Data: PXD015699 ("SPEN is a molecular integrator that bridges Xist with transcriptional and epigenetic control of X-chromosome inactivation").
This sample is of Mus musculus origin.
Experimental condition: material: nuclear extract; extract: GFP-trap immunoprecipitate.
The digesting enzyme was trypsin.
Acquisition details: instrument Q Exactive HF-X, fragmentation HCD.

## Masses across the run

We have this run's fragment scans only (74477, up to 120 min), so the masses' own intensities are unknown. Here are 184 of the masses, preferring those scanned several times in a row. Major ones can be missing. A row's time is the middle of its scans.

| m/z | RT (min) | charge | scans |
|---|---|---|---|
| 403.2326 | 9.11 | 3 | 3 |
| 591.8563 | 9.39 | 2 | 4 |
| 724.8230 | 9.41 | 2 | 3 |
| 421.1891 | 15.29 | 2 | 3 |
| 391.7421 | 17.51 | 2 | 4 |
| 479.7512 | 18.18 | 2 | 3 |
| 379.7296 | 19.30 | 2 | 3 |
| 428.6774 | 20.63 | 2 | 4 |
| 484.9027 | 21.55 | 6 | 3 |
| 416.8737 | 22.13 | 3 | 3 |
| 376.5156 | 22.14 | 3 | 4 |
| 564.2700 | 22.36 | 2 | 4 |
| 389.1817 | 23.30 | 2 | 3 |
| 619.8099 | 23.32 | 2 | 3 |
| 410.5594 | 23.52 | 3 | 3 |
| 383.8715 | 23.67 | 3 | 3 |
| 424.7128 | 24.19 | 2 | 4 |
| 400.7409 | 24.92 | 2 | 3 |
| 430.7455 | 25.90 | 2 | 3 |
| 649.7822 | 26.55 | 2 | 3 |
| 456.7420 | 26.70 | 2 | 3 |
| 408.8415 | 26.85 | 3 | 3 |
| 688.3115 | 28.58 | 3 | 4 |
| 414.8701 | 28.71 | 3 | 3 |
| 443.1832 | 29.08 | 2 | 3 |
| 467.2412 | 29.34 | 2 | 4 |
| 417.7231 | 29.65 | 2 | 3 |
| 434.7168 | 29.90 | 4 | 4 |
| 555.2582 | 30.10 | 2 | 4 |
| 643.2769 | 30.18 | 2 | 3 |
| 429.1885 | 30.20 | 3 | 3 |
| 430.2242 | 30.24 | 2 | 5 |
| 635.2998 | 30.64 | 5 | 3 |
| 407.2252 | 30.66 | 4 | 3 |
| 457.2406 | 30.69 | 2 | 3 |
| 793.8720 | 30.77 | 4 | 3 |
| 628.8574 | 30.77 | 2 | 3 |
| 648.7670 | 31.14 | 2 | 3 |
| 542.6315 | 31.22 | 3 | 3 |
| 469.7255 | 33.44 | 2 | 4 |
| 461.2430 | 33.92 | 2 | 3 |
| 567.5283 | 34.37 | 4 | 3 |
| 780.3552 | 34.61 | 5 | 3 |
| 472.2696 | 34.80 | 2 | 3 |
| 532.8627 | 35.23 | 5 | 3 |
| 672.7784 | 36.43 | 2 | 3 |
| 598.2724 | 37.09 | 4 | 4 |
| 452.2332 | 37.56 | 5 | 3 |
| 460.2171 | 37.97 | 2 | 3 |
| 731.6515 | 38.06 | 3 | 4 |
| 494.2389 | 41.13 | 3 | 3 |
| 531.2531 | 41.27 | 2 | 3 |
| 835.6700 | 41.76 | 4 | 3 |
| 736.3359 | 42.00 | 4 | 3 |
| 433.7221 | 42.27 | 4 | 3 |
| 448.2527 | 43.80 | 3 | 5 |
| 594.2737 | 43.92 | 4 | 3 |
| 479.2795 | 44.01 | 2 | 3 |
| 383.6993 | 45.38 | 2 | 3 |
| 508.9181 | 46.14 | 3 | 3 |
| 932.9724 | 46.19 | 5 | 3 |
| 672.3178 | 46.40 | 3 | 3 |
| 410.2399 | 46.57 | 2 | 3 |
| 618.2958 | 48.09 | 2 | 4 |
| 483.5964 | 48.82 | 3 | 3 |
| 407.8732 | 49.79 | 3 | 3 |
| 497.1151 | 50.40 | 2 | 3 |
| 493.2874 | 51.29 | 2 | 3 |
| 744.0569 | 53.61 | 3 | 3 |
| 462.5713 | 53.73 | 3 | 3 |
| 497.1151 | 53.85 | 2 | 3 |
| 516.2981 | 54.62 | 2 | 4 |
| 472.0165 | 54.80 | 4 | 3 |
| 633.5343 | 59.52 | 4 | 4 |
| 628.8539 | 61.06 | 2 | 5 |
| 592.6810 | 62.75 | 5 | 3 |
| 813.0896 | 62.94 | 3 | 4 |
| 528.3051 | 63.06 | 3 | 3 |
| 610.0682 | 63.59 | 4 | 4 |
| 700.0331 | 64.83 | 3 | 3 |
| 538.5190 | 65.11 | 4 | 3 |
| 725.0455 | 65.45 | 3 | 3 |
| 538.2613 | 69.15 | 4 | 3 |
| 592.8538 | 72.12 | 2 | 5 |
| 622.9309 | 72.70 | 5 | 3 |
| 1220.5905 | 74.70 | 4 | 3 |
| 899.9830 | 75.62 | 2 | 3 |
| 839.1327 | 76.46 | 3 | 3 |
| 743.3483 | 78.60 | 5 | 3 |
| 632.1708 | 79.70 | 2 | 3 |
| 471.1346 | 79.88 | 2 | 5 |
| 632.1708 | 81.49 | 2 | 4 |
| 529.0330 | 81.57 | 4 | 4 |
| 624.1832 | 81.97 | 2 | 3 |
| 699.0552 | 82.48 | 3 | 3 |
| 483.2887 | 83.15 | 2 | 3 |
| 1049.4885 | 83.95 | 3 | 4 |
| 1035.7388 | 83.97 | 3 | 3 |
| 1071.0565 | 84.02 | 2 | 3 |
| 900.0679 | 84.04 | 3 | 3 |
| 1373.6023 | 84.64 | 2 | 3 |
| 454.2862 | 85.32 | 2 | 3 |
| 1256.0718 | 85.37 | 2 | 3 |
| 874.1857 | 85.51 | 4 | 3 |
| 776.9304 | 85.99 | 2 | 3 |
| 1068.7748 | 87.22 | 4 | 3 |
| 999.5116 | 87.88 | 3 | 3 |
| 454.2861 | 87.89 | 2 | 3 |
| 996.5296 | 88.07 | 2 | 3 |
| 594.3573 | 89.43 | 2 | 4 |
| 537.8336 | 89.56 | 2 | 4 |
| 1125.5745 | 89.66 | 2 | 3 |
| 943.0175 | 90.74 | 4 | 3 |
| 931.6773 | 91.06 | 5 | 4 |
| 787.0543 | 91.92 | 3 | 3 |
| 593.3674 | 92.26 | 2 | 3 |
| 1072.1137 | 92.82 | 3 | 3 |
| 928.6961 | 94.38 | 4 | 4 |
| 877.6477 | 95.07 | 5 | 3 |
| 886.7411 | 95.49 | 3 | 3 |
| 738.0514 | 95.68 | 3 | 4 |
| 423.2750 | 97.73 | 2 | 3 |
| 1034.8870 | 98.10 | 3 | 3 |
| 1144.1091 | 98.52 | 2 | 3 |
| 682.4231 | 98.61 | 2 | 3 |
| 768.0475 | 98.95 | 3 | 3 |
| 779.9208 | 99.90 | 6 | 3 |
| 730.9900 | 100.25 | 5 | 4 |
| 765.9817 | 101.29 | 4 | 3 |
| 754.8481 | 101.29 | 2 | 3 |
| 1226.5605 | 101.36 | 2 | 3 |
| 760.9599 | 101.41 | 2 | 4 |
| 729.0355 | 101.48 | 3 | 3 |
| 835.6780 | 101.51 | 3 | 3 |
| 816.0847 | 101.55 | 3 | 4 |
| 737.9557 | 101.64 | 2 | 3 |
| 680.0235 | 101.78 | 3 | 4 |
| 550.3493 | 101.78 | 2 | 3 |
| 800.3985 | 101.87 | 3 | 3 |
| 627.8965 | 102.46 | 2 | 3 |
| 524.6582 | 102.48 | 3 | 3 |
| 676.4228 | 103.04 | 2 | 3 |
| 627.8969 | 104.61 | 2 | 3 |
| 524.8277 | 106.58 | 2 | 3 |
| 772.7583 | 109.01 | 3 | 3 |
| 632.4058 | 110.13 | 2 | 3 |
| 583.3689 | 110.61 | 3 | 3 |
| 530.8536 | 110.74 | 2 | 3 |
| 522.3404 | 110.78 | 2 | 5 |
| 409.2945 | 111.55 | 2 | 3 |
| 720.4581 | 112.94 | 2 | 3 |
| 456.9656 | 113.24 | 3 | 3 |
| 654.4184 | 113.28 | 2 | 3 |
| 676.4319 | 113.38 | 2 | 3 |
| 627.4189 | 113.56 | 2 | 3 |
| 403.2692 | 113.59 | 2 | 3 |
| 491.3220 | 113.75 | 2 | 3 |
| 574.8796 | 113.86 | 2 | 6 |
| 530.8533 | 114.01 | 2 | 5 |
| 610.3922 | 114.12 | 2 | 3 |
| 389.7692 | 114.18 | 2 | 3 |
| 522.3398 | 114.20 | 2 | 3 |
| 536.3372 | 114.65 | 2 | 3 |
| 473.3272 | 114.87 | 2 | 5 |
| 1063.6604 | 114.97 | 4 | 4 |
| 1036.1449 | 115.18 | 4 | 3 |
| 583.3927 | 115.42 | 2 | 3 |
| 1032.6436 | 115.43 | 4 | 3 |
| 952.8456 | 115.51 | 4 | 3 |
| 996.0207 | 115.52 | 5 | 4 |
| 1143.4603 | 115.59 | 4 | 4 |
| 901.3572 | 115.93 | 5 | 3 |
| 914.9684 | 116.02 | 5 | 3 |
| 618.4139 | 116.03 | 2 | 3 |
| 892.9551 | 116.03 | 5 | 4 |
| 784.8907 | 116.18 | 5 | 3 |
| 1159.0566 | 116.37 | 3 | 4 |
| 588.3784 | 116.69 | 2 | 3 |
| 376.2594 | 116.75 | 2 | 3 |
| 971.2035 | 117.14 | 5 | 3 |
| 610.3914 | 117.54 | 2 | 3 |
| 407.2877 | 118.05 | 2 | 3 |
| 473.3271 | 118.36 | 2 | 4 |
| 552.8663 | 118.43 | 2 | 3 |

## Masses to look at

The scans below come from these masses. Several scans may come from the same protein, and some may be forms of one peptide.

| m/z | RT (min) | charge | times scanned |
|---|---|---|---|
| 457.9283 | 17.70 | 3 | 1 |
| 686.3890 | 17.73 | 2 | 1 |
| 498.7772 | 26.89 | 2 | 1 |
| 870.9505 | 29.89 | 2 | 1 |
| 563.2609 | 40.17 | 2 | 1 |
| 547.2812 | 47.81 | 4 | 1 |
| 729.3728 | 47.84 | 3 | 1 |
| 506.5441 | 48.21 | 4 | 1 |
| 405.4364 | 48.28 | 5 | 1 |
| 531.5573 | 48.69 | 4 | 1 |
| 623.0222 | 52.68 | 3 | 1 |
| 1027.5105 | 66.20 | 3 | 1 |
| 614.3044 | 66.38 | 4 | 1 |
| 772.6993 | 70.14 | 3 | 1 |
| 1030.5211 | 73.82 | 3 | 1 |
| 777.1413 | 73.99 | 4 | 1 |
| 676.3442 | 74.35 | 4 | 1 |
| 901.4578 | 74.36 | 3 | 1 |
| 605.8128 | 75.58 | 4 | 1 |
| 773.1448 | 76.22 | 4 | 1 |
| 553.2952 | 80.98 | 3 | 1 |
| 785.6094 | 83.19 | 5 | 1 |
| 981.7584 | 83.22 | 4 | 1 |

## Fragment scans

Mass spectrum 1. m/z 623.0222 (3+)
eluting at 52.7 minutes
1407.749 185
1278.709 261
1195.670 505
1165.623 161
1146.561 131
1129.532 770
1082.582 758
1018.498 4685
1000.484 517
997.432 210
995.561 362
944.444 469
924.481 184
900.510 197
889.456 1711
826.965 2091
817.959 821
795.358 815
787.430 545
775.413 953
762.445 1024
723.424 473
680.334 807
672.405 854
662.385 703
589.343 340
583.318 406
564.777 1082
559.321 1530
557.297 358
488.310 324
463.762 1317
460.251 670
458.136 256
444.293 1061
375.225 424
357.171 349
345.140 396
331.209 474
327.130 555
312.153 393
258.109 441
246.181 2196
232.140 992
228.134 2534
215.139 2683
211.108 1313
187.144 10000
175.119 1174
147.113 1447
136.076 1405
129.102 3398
Call: TLESLKLSHEQLLEVK (99%)
From: Hexokinase-2 (Hk2, O08528)
Labelled peaks:
  129.102 y1-H2O
  147.113 y1
  187.144 a2
  215.139 b2
  246.181 y2
  258.109 internal EQ
  375.225 y3
  488.310 y4
  589.343 y15^3
  662.385 y11^2
  762.445 y13^2
  817.959 y14-H2O^2
  826.965 y14^2
  995.561 y8
  1082.582 y9
  1195.670 y10

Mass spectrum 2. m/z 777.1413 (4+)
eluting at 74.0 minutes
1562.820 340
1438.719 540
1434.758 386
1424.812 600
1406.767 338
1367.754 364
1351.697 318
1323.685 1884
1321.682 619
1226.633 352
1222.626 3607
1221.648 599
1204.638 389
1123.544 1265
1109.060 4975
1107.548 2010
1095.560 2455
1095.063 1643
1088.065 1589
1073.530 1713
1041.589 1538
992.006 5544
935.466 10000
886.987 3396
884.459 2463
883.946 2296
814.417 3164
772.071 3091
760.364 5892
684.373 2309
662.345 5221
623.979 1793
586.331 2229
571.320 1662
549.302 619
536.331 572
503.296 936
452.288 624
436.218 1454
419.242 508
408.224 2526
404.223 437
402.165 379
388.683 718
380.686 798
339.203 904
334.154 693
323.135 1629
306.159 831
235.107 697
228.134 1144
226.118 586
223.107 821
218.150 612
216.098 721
Call: VRVTDNGLQRVEMENQIYAIPEDIM[Oxidation]R (80%); else VRVTDNGLQRVEMENQIYAIP[Oxidation]EDIMR (5%)
The peaks do not settle the modification site.
From: Hexokinase-2 (Hk2, O08528)
Labelled peaks (best match):
  388.683 y6^2
  436.218 y7-H2O^2
  571.320 b5
  623.979 b16^3
  684.373 b12^2
  814.417 b14^2
  935.466 b16^2
  992.006 b17^2
  1073.530 b18^2
  1109.060 b19^2
  1123.544 y9

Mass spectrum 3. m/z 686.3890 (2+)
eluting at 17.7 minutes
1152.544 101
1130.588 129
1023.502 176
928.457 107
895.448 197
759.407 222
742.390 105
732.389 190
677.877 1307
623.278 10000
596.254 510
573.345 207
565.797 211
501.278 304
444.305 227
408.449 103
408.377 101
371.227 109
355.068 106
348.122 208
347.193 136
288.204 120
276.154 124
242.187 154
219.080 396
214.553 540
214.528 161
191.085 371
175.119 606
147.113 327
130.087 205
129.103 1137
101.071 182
Call: IKENKGEERLR (99%)
From: Hexokinase-2 (Hk2, O08528)
Labelled peaks:
  175.119 y1
  242.187 b2
  288.204 y2
  371.227 b3
  444.305 y3
  501.278 y8^2
  565.797 y9^2
  573.345 y4
  677.877 precursor-NH3^2
  742.390 y6-NH3
  759.407 y6
  1130.588 y9
Probably mixed in: M[Oxidation]AEQYKEQAEK/2 at m/z 685.82, with y1 147.113, b2 219.080, y2 276.154, y3 347.193, b3 348.122, y6 732.389, y7 895.448, y8 1023.502, y9 1152.544

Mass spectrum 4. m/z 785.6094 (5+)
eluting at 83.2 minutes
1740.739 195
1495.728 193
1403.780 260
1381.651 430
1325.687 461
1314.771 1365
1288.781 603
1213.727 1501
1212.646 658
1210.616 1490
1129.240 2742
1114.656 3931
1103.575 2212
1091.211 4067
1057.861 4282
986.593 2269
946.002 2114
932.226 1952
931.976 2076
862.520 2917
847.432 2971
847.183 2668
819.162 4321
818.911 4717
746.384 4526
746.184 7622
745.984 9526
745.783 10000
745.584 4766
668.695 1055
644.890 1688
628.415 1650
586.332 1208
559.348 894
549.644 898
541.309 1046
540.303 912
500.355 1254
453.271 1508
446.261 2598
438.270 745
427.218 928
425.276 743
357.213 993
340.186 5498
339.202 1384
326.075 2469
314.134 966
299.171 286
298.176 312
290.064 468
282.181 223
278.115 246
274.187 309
Call: LSPELLTTGSFETKDVSDIEDDKDGIQKAYQILVR (90%)
From: Hexokinase-2 (Hk2, O08528)
Labelled peaks:
  274.187 y2
  298.176 b3
  427.218 b4
  500.355 y4
  540.303 b5
  549.644 y14^3
  628.415 y5
  644.890 y11^2
  668.695 y17^3
  745.584 y33^5
  745.783 y33^5+i
  745.984 y33^5+2i
  746.184 y33^5+3i
  862.520 y7
  946.002 y16^2
  1091.211 y29^3
  1103.575 y19^2
  1210.616 y21^2
  1288.781 y11

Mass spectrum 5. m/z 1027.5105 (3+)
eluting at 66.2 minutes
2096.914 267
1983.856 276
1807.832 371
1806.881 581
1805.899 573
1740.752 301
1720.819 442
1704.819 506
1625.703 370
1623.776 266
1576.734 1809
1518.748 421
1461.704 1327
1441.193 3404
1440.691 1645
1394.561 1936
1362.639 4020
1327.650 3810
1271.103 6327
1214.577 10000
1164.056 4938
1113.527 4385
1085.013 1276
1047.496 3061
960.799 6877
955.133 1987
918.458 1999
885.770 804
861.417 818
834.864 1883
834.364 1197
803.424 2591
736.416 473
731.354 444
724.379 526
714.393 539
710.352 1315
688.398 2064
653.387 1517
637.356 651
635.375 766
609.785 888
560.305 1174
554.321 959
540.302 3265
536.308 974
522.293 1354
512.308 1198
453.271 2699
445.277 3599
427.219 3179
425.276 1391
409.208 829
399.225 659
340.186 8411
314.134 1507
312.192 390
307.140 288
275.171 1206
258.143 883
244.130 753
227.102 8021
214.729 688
Relative to scan 4, the neutral mass is about 843.50 Da lighter. The peaks in common include scan 4's b4 and b5. Moved by the same mass: scan 4's y11 to 445.277 (y4 here).
Call: LSPELLTTGSFETKDVSDIEDDKDGIQK (99%)
From: Hexokinase-2 (Hk2, O08528)
Labelled peaks:
  227.102 internal PE
  244.130 internal KD
  258.143 y2-NH3
  275.171 y2
  314.134 internal SPE
  340.186 internal PEL
  399.225 a4
  409.208 b4-H2O
  427.219 b4
  445.277 y4
  453.271 internal PELL
  512.308 a5
  522.293 b5-H2O
  540.302 b5
  554.321 internal PELLT
  560.305 y5
  635.375 b6-H2O
  653.387 b6
  688.398 y6
  731.354 y13^2
  736.416 b7-H2O
  803.424 y7
  918.458 y8
  960.799 y26^3
  1047.496 y9
  1085.013 y19^2
  1113.527 y20^2
  1164.056 y21^2
  1214.577 y22^2
  1271.103 y23^2
  1327.650 y24^2
  1362.639 y12
  1440.691 y26^2
  1441.193 y26^2+i
  1461.704 y13
  1576.734 y14
  1704.819 y15
  1805.899 b17

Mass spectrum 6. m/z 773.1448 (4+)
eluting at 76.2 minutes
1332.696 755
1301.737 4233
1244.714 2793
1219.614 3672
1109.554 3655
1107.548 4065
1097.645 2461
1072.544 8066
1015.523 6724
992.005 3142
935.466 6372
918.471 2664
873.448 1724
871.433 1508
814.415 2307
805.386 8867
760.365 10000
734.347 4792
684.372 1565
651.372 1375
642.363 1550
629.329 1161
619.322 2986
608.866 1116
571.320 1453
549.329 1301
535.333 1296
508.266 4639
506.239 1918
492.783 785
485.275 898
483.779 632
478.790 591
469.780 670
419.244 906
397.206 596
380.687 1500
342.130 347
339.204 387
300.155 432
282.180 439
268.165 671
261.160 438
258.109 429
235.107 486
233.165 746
Call: VRVTDNGLQRVEMENQIYAIPEDIMR (90%)
From: Hexokinase-2 (Hk2, O08528)
Labelled peaks:
  282.180 internal AIP
  342.130 internal PED
  380.687 y6^2
  419.244 y3
  571.320 b5
  684.372 b12^2
  760.365 y6
  814.415 b14^2
  871.433 b15^2
  873.448 y7
  935.466 b16^2
  992.005 b17^2
  1107.548 y9
Probably mixed in: EAGFKRPVVLFGPIADIAMER/3 at m/z 772.76, with b3 258.109, y4 506.239, y5 619.322, y6 734.347, y7 805.386, y8 918.471, y9 1015.523, y10 1072.544, b10 1097.645, y11 1219.614, b11 1244.714, b12 1301.737, y12 1332.696

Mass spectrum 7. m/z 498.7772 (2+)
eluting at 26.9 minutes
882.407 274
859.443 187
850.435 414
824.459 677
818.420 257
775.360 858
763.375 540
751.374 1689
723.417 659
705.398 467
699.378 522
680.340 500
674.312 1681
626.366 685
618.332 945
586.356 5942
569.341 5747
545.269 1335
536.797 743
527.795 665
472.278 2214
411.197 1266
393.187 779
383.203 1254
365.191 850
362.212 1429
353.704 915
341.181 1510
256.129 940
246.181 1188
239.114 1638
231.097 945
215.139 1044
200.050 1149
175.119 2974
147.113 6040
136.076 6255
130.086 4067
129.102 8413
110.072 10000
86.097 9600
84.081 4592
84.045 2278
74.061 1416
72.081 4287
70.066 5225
Call: ATTHPTAAVK (99%)
From: Hexokinase-2 (Hk2, O08528)
Labelled peaks:
  70.066 imm(P)
  72.081 imm(V)
  74.061 imm(T)
  84.081 imm(K-NH3)
  110.072 imm(H)
  129.102 y1-H2O
  130.086 y1-NH3
  147.113 y1
  239.114 internal TH
  246.181 y2
  256.129 b3-H2O
  341.181 internal PTAA
  353.704 y7-NH3^2
  362.212 y7^2
  383.203 a4
  393.187 b4-H2O
  411.197 b4
  472.278 y5-NH3
  586.356 y6
  680.340 b7
  705.398 y7-H2O
  723.417 y7
  751.374 b8
  824.459 y8
  850.435 b9

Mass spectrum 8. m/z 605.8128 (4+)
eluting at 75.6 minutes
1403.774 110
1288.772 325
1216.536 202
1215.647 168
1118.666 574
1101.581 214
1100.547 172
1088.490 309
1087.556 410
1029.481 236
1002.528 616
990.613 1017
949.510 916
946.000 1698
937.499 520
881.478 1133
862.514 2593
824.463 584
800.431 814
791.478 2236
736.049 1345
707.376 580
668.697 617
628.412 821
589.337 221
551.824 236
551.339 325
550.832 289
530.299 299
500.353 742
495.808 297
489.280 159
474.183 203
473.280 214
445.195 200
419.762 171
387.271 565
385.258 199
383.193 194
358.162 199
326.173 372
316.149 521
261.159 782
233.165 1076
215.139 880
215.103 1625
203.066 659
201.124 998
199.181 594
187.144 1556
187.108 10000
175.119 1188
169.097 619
Against scan 4, the neutral mass is about 1503.79 Da lighter. Shared peaks include scan 4's y4, y5, y7, y11, y16^2 and y17^3.
Call: DVSDIEDDKDGIQKAYQILVR (99%)
From: Hexokinase-2 (Hk2, O08528)
Labelled peaks:
  175.119 y1
  187.108 a2
  203.066 internal SD
  215.103 b2
  316.149 internal SDI
  358.162 internal DIE
  387.271 y3
  445.195 internal SDIE
  474.183 internal DDKD
  495.808 y8^2
  500.353 y4
  628.412 y5
  668.697 y17^3
  736.049 y19^3
  791.478 y6
  862.514 y7
  881.478 y15^2
  946.000 y16^2
  990.613 y8
  1118.666 y9
  1288.772 y11

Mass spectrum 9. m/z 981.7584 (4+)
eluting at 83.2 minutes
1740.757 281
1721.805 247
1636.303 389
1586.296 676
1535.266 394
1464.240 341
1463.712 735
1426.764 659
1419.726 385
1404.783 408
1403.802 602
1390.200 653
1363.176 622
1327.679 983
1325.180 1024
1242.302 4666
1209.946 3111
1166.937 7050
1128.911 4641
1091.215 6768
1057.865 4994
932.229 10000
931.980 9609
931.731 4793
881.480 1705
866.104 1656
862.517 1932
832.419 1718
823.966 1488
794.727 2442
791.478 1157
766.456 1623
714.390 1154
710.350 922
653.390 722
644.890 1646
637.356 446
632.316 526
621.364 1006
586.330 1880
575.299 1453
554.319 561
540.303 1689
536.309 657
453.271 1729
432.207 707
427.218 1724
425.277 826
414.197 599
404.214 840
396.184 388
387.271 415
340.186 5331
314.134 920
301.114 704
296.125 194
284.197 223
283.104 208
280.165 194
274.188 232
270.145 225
Same neutral mass as scan 4, at another charge and at about the same time. Recurring here: that scan's b4, b5, y2, y7, y11^2 and y29^3.
Call: LSPELLTTGSFETKDVSDIEDDKDGIQKAYQILVR (90%)
From: Hexokinase-2 (Hk2, O08528)
Labelled peaks:
  274.188 y2
  280.165 b3-H2O
  296.125 internal SPE-H2O
  314.134 internal SPE
  340.186 internal PEL
  387.271 y3
  414.197 internal DGIQ
  427.218 b4
  453.271 internal PELL
  540.303 b5
  554.319 internal PELLT
  644.890 y11^2
  653.390 b6
  766.456 y13^2
  791.478 y6
  823.966 y14^2
  862.517 y7
  881.480 y15^2
  931.731 y33^4
  931.980 y33^4+i
  932.229 y33^4+2i
  1091.215 y29^3
  1128.911 y30^3
  1325.180 y23^2
  1403.802 y12
  1535.266 y27^2
  1636.303 y29^2

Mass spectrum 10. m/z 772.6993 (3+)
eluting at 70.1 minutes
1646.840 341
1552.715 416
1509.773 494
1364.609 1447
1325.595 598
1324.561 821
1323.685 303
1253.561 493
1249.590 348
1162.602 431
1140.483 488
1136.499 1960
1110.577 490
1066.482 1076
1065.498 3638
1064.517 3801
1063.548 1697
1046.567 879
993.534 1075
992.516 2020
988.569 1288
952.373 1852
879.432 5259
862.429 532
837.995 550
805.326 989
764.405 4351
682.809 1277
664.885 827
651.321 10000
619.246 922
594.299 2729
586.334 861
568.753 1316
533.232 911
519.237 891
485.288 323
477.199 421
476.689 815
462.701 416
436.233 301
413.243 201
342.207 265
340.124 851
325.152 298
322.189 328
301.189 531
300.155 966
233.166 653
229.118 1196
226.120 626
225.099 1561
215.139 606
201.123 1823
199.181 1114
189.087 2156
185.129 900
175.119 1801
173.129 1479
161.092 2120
Call: STPD[Dehydrated]GTEHGEFLALDLGGTNFR (35%); else STPDGT[Dehydrated]EHGEFLALDLGGTNFR (30%); else STPDGTE[Dehydrated]HGEFLALDLGGTNFR (25%); else none of these (10%)
The peaks do not settle the modification site.
From: Hexokinase-2 (Hk2, O08528)
Labelled peaks (best match):
  161.092 a2
  175.119 y1
  185.129 internal LA
  189.087 b2
  201.123 internal LD-CO
  229.118 internal LD
  300.155 internal ALD
  322.189 y2
  413.243 internal LALD
  436.233 y3
  594.299 y5
  619.246 internal PD[Dehydrated]GTEH
  651.321 y6
  764.405 y7
  879.432 y8
  992.516 y9
  1063.548 y10
  1064.517 y20^2
  1253.561 b12
  1323.685 y12
  1324.561 b13
  1509.773 y14
  1552.715 b15
  1646.840 y15

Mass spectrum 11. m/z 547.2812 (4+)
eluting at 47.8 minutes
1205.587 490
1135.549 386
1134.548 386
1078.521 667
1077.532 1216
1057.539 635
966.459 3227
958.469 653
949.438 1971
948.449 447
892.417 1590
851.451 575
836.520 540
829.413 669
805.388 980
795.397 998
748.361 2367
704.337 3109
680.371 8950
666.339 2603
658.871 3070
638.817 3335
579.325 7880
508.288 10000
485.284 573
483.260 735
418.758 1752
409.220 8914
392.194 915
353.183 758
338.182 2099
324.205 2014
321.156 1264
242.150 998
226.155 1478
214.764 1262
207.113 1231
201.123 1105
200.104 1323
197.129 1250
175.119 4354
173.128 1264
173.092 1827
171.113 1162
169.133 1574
Call: FLRSEDGSGKGAAMVTAVAYR (99%)
From: Hexokinase-2 (Hk2, O08528)
Labelled peaks:
  171.113 internal AV
  173.092 internal TA
  173.128 internal VT-CO
  175.119 y1
  200.104 internal GAA
  201.123 internal VT
  242.150 internal AVA
  321.156 y2-NH3
  338.182 y2
  392.194 y3-NH3
  409.220 y3
  508.288 y4
  579.325 y5
  638.817 b13^2
  680.371 y6
  704.337 b14^2
  748.361 b6
  795.397 b16-H2O^2
  805.388 b7
  892.417 b8
  949.438 b9
  1077.532 b10
  1134.548 b11
  1135.549 b11+i
  1205.587 b12

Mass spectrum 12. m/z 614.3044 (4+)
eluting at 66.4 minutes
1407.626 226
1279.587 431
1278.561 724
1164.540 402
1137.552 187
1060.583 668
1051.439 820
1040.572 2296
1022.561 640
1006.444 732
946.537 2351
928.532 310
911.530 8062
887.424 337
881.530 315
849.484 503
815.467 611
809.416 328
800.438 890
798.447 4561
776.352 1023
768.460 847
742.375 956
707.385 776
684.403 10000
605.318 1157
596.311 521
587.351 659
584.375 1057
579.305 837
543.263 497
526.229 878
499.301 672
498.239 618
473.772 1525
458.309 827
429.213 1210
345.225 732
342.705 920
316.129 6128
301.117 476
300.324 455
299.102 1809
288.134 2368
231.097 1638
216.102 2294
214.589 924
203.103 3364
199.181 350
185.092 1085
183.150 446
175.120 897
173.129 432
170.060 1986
Call: TEFDREIDMGSLNPGKQLFEK (90%)
From: Hexokinase-2 (Hk2, O08528)
Labelled peaks:
  203.103 a2
  231.097 b2
  473.772 y8^2
  849.484 y7
  928.532 y8-H2O
  946.537 y8
  1006.444 b8
  1060.583 y9
Probably mixed in: WELNPEIVAR/2 at m/z 613.83, with y1 175.120, b2 316.129, y3 345.225, b3 429.213, y4 458.309, y5 587.351, y6 684.403, y7 798.447, y8 911.530, y9 1040.572

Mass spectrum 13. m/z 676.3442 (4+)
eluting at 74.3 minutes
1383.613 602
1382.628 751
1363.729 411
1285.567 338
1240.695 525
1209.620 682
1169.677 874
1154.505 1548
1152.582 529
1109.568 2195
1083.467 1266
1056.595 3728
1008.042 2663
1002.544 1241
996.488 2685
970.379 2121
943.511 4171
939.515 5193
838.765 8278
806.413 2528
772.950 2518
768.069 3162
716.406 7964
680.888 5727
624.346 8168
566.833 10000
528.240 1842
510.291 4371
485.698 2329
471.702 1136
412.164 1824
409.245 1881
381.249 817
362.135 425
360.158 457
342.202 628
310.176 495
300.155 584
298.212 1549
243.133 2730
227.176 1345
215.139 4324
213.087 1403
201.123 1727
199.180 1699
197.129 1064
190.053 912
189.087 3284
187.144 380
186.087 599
Call: STPDGTEHGEFLALDLGGTNFRVLR (90%)
From: Hexokinase-2 (Hk2, O08528)
Labelled peaks:
  189.087 b2
  213.087 internal PD
  298.212 internal LAL
  300.155 internal ALD
  342.202 internal LDL
  510.291 y9^2
  566.833 y10^2
  624.346 y11^2
  680.888 y12^2
  716.406 y13^2
  768.069 y21^3
  772.950 y14^2
  806.413 y22^3
  838.765 y23^3
  939.515 y17^2
  1002.544 y9-NH3
  1008.042 y18^2

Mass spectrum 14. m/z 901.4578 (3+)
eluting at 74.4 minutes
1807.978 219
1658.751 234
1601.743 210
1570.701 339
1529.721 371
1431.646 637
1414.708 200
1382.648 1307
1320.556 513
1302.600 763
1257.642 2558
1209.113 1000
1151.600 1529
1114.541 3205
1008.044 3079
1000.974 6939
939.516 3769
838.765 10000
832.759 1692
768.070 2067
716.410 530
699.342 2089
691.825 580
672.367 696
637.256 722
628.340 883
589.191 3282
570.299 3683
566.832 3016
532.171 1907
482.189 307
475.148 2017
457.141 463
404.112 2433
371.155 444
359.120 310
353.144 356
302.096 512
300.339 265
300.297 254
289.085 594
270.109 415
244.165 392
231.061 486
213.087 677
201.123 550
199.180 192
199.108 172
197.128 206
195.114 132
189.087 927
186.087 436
Same neutral mass as scan 13, in a different charge state and at about the same time. Shared peaks include scan 13's b2, y10^2, y13^2, y17^2, y18^2 and y23^3.
Call: STPDGTEHGEFLALDLGGTNFRVLR (90%)
From: Hexokinase-2 (Hk2, O08528)
Labelled peaks:
  189.087 b2
  270.109 internal PDG
  371.155 internal TPDG
  566.832 y10^2
  637.256 internal PDGTEH
  716.410 y13^2
  838.765 y23^3
  939.516 y17^2
  1008.044 y18^2
  1151.600 y21^2
  1209.113 y22^2
  1257.642 y23^2
  1570.701 b15

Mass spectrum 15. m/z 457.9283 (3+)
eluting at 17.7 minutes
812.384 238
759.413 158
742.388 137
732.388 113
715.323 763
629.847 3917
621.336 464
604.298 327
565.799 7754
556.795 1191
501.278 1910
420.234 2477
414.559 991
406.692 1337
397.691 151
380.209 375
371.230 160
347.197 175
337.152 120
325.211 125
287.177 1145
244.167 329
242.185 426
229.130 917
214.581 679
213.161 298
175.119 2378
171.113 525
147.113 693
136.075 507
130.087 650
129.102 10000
Same neutral mass as scan 3, in a different charge state and at about the same time. Recurring here: that scan's b2, b3, y1, y6, y8^2 and y9^2.
Call: IKENKGEERLR (99%)
From: Hexokinase-2 (Hk2, O08528)
Labelled peaks:
  175.119 y1
  242.185 b2
  287.177 y4^2
  371.230 b3
  380.209 y6^2
  420.234 y10^3
  501.278 y8^2
  556.795 y9-H2O^2
  565.799 y9^2
  621.336 y10-NH3^2
  629.847 y10^2
  742.388 y6-NH3
  759.413 y6

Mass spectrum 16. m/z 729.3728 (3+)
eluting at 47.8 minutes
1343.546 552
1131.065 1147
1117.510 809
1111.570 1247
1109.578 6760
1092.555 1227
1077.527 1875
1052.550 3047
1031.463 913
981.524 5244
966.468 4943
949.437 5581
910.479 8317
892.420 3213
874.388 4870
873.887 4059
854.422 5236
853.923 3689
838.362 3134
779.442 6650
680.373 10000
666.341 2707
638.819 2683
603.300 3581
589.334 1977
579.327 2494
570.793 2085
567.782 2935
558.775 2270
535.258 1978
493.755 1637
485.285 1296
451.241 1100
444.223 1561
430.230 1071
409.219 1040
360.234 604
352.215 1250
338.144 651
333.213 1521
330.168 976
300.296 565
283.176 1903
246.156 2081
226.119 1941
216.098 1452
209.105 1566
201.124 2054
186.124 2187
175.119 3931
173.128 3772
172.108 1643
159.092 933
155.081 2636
The same neutral mass as scan 11, in a different charge state and at about the same time. Recurring here: scan 11's b8, b9, b10, b13^2, y1, y3, y5 and y6.
Call: FLRSEDGSGKGAAMVTAVAYR (99%)
From: Hexokinase-2 (Hk2, O08528)
Labelled peaks:
  173.128 internal VT-CO
  175.119 y1
  186.124 internal GK
  201.124 internal VT
  409.219 y3
  558.775 b11-H2O^2
  567.782 b11^2
  579.327 y5
  603.300 b12^2
  638.819 b13^2
  680.373 y6
  779.442 y7
  892.420 b8
  910.479 y8
  949.437 b9
  981.524 y9
  1052.550 y10
  1077.527 b10
  1092.555 y11-NH3
  1109.578 y11

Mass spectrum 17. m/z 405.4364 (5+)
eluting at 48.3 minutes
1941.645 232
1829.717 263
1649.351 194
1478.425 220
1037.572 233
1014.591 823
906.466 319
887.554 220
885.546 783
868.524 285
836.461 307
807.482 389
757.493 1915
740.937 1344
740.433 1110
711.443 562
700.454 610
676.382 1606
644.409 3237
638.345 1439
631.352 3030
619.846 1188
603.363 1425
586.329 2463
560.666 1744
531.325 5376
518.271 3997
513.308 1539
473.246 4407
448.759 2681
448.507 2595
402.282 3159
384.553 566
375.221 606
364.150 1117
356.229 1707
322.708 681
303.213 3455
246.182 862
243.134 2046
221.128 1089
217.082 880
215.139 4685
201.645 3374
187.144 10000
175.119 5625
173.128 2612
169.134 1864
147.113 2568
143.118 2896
Relative to scan 1, the neutral mass is about 156.10 Da heavier. The peaks in common include that scan's b2. Moved by the same mass, divided by the ion's charge: scan 1's y1 to 303.213 (y2 here), y2 to 402.282 (y3 here), y3 to 531.325 (y4 here), y4 to 644.409 (y5 here), y11^2 to 740.433 (y12^2 here).
Call: TLESLKLSHEQLLEVKR (99%)
From: Hexokinase-2 (Hk2, O08528)
Labelled peaks:
  175.119 y1
  187.144 a2
  201.645 y3^2
  215.139 b2
  217.082 internal ES
  243.134 internal LE
  303.213 y2
  322.708 y5^2
  384.553 y9^3
  402.282 y3
  531.325 y4
  560.666 y14^3
  619.846 y10^2
  644.409 y5
  676.382 y11^2
  740.433 y12^2
  740.937 y12^2+i
  757.493 y6
  868.524 y7-NH3
  885.546 y7
  1014.591 y8

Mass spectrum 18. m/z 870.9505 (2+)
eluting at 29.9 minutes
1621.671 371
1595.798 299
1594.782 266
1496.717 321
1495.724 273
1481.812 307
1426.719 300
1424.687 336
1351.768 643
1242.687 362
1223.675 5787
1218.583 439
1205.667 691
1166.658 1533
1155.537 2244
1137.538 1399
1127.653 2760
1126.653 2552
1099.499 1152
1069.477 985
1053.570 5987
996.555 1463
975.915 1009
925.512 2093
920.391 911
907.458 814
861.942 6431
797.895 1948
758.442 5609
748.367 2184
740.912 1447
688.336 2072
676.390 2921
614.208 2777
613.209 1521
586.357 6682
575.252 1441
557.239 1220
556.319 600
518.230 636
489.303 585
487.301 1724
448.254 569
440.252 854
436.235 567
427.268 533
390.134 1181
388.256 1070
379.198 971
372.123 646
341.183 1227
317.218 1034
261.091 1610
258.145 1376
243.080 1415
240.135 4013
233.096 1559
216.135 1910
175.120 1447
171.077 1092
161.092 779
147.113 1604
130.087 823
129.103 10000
Compared with scan 7, this peptide measures about 744.35 Da heavier. The peaks in common include scan 7's y1 and y6. Moved by the same mass: that scan's b4 to 1155.537 (b11 here), b7 to 1424.687 (b14 here), b8 to 1495.724 (b15 here), b9 to 1594.782 (b16 here).
Call: EMEKGLGATTHPTAAVK (99%)
From: Hexokinase-2 (Hk2, O08528)
Labelled peaks:
  129.103 y1-H2O
  130.087 y1-NH3
  147.113 y1
  233.096 a2
  240.135 internal EK-H2O
  243.080 b2-H2O
  258.145 internal EK
  261.091 b2
  317.218 y3
  341.183 internal PTAA
  372.123 b3-H2O
  388.256 y4
  390.134 b3
  440.252 internal PTAAV
  489.303 y5
  518.230 b4
  557.239 b5-H2O
  575.252 b5
  586.357 y6
  676.390 y14^2
  688.336 b6
  740.912 y15^2
  748.367 b15^2
  797.895 b16^2
  861.942 precursor-H2O^2
  925.512 y9
  996.555 y10
  1053.570 y11
  1137.538 b11-H2O
  1155.537 b11
  1166.658 y12
  1205.667 y13-H2O
  1223.675 y13
  1351.768 y14
  1424.687 b14
  1495.724 b15
  1496.717 b15+i
  1594.782 b16
  1595.798 b16+i

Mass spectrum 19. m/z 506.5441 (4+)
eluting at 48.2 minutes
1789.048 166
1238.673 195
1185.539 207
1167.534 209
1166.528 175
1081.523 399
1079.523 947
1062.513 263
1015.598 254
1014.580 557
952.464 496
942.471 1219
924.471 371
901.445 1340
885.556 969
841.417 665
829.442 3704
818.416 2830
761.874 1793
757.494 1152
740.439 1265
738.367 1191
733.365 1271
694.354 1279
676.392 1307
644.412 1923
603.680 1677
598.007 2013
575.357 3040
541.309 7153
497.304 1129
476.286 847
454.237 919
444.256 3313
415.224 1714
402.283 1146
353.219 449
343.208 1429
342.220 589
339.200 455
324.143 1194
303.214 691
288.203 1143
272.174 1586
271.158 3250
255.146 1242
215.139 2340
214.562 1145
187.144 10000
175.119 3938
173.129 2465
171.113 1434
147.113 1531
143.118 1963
Same neutral mass as scan 17, in a different charge state and at about the same time. Recurring here: scan 17's y1, y2, y3, y5, y6, y7, y11^2 and y12^2.
Call: TLESLKLSHEQLLEVKR (99%)
From: Hexokinase-2 (Hk2, O08528)
Labelled peaks:
  175.119 y1
  187.144 a2
  215.139 b2
  303.214 y2
  402.283 y3
  603.680 y15^3
  644.412 y5
  676.392 y11^2
  740.439 y12^2
  757.494 y6
  885.556 y7
  1238.673 y10

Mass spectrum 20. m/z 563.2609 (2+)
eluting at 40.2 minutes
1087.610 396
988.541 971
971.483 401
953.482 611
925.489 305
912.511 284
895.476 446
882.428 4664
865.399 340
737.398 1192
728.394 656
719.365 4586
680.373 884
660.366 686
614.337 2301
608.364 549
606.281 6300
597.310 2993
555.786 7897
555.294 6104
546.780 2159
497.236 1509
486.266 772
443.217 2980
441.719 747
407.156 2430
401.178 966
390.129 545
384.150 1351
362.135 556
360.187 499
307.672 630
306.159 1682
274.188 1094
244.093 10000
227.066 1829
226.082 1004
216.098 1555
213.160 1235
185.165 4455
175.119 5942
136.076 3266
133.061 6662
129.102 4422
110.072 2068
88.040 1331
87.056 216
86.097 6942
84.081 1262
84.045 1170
Call: DQYLYHMR (99%)
From: Hexokinase-2 (Hk2, O08528)
Labelled peaks:
  84.045 imm(Q-NH3)
  86.097 imm(L/I)
  88.040 a1
  110.072 imm(H)
  136.076 imm(Y)
  175.119 y1
  216.098 a2
  226.082 b2-H2O
  227.066 b2-NH3
  244.093 b2
  306.159 y2
  360.187 y5^2
  390.129 b3-NH3
  407.156 b3
  441.719 y6^2
  443.217 y3
  497.236 y7-NH3^2
  606.281 y4
  719.365 y5
  865.399 y6-NH3
  882.428 y6

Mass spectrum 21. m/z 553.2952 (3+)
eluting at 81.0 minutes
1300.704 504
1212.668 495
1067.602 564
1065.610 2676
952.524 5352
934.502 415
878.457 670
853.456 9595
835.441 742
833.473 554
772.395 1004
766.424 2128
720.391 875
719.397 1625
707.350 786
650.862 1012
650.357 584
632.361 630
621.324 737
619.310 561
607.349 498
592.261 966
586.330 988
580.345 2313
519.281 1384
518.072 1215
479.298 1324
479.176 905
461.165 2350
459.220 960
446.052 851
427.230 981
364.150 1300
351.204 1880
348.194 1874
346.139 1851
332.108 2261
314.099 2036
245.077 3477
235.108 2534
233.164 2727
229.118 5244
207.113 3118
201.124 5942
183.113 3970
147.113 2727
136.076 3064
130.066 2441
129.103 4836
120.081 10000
Call: LDESFLVSWTKGFK isolated at M+1 (99%)
From: Hexokinase-2 (Hk2, O08528)
Labelled peaks:
  120.081 imm(F)
  129.103 y1-H2O
  147.113 y1
  201.124 a2
  207.113 internal SF-CO
  229.118 b2
  235.108 internal SF
  245.077 internal DE
  314.099 internal DES-H2O
  332.108 internal DES
  346.139 internal ESF-H2O
  348.194 internal SFL
  351.204 y3
  364.150 internal ESF
  427.230 y7^2
  479.176 internal DESF
  479.298 y4
  580.345 y5
  592.261 b5
  650.357 y11^2
  650.862 y11^2+i
  766.424 y6
  772.395 y13^2
  835.441 y7-H2O
  853.456 y7
  952.524 y8
  1065.610 y9
  1212.668 y10

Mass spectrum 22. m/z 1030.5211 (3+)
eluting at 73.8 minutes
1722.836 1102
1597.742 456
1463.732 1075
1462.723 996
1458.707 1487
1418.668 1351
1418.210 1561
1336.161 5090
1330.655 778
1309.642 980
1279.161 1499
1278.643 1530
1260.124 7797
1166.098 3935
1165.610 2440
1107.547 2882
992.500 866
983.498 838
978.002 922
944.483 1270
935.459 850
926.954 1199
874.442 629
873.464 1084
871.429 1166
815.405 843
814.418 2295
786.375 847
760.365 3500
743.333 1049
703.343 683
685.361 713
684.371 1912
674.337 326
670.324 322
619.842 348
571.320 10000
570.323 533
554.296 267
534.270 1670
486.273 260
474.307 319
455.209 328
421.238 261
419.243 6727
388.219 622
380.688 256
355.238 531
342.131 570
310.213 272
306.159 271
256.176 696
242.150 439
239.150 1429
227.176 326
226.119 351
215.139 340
Same neutral mass as scan 6, in a different charge state, but 2 min earlier. Recurring here: scan 6's b14^2, b15^2, b16^2, y3, y6, y6^2, y7 and y9.
Call: VRVTDNGLQRVEMENQIYAIPEDIMR (99%)
From: Hexokinase-2 (Hk2, O08528)
Labelled peaks:
  239.150 b2-NH3
  242.150 internal LQ
  256.176 b2
  306.159 y2
  342.131 internal PED
  380.688 y6^2
  419.243 y3
  534.270 y4
  554.296 b5-NH3
  570.323 b10^2
  571.320 b5
  619.842 b11^2
  684.371 b12^2
  685.361 b6
  743.333 y6-NH3
  760.365 y6
  814.418 b14^2
  871.429 b15^2
  873.464 y7
  926.954 b16-NH3^2
  935.459 b16^2
  944.483 y8
  983.498 b17-NH3^2
  1107.547 y9
  1165.610 b20^2
  1260.124 y21^2
  1278.643 b22^2
  1336.161 b23^2
  1462.723 y12
  1463.732 y12+i
  1722.836 y14

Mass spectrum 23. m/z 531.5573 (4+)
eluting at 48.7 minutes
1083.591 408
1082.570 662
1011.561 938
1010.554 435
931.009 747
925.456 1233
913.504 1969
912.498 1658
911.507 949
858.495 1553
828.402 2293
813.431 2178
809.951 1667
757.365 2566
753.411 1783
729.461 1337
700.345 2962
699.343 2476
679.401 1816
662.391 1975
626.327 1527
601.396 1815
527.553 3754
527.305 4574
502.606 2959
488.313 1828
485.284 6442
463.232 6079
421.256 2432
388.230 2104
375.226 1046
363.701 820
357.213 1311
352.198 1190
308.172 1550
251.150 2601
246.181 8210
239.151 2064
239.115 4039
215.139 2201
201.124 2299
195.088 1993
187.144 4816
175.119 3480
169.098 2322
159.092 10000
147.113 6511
Against scan 1, this peptide measures about 256.16 Da heavier. Shared peaks include that scan's y1, y2, y3, y4, y9 and y11^2.
Call: QKTLESLKLSHEQLLEVK (99%)
From: Hexokinase-2 (Hk2, O08528)
Labelled peaks:
  147.113 y1
  239.151 b2-H2O
  246.181 y2
  357.213 y3-H2O
  375.226 y3
  488.313 y4
  527.305 precursor-NH3^4
  527.553 precursor-NH3^4+i
  601.396 y5
  662.391 y11^2
  729.461 y6
  753.411 b13-NH3^2
  809.951 b14-NH3^2
  858.495 y7
  911.507 b8-NH3
  931.009 b16-NH3^2
  1082.570 y9

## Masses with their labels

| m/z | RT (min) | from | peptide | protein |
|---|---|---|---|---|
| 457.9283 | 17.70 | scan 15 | IKENKGEERLR | Hk2 |
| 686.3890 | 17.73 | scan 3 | IKENKGEERLR | Hk2 |
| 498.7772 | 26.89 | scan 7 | ATTHPTAAVK | Hk2 |
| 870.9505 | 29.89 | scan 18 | EMEKGLGATTHPTAAVK | Hk2 |
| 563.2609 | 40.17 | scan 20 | DQYLYHMR | Hk2 |
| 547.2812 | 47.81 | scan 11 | FLRSEDGSGKGAAMVTAVAYR | Hk2 |
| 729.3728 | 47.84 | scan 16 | FLRSEDGSGKGAAMVTAVAYR | Hk2 |
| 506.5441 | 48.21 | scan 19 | TLESLKLSHEQLLEVKR | Hk2 |
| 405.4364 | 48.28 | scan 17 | TLESLKLSHEQLLEVKR | Hk2 |
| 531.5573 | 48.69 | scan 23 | QKTLESLKLSHEQLLEVK | Hk2 |
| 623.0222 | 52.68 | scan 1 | TLESLKLSHEQLLEVK | Hk2 |
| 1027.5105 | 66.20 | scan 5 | LSPELLTTGSFETKDVSDIEDDKDGIQK | Hk2 |
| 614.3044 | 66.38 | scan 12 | TEFDREIDMGSLNPGKQLFEK | Hk2 |
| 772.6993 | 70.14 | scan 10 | STPD[Dehydrated]GTEHGEFLALDLGGTNFR (site uncertain) | Hk2 |
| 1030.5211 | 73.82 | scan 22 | VRVTDNGLQRVEMENQIYAIPEDIMR | Hk2 |
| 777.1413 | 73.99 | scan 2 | VRVTDNGLQRVEMENQIYAIPEDIM[Oxidation]R (site uncertain) | Hk2 |
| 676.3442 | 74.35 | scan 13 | STPDGTEHGEFLALDLGGTNFRVLR | Hk2 |
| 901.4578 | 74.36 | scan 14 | STPDGTEHGEFLALDLGGTNFRVLR | Hk2 |
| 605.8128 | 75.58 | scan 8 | DVSDIEDDKDGIQKAYQILVR | Hk2 |
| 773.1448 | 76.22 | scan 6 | VRVTDNGLQRVEMENQIYAIPEDIMR | Hk2 |
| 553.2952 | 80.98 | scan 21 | LDESFLVSWTKGFK isolated at M+1 | Hk2 |
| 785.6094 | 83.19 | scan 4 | LSPELLTTGSFETKDVSDIEDDKDGIQKAYQILVR | Hk2 |
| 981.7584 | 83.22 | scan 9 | LSPELLTTGSFETKDVSDIEDDKDGIQKAYQILVR | Hk2 |

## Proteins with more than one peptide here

- Scans 1, 2, 3, 4, 5, 6, 7, 8, 9, 10, 11, 12, 13, 14, 15, 16, 17, 18, 19, 20, 21, 22 and 23: 16 peptides of Hexokinase-2 (Hk2, O08528). These scans cover residues 23-30, 46-62, 70-120, 163-176, 275-295, 324-358, 397-407, 442-462 and 471-489 of its 917 residues.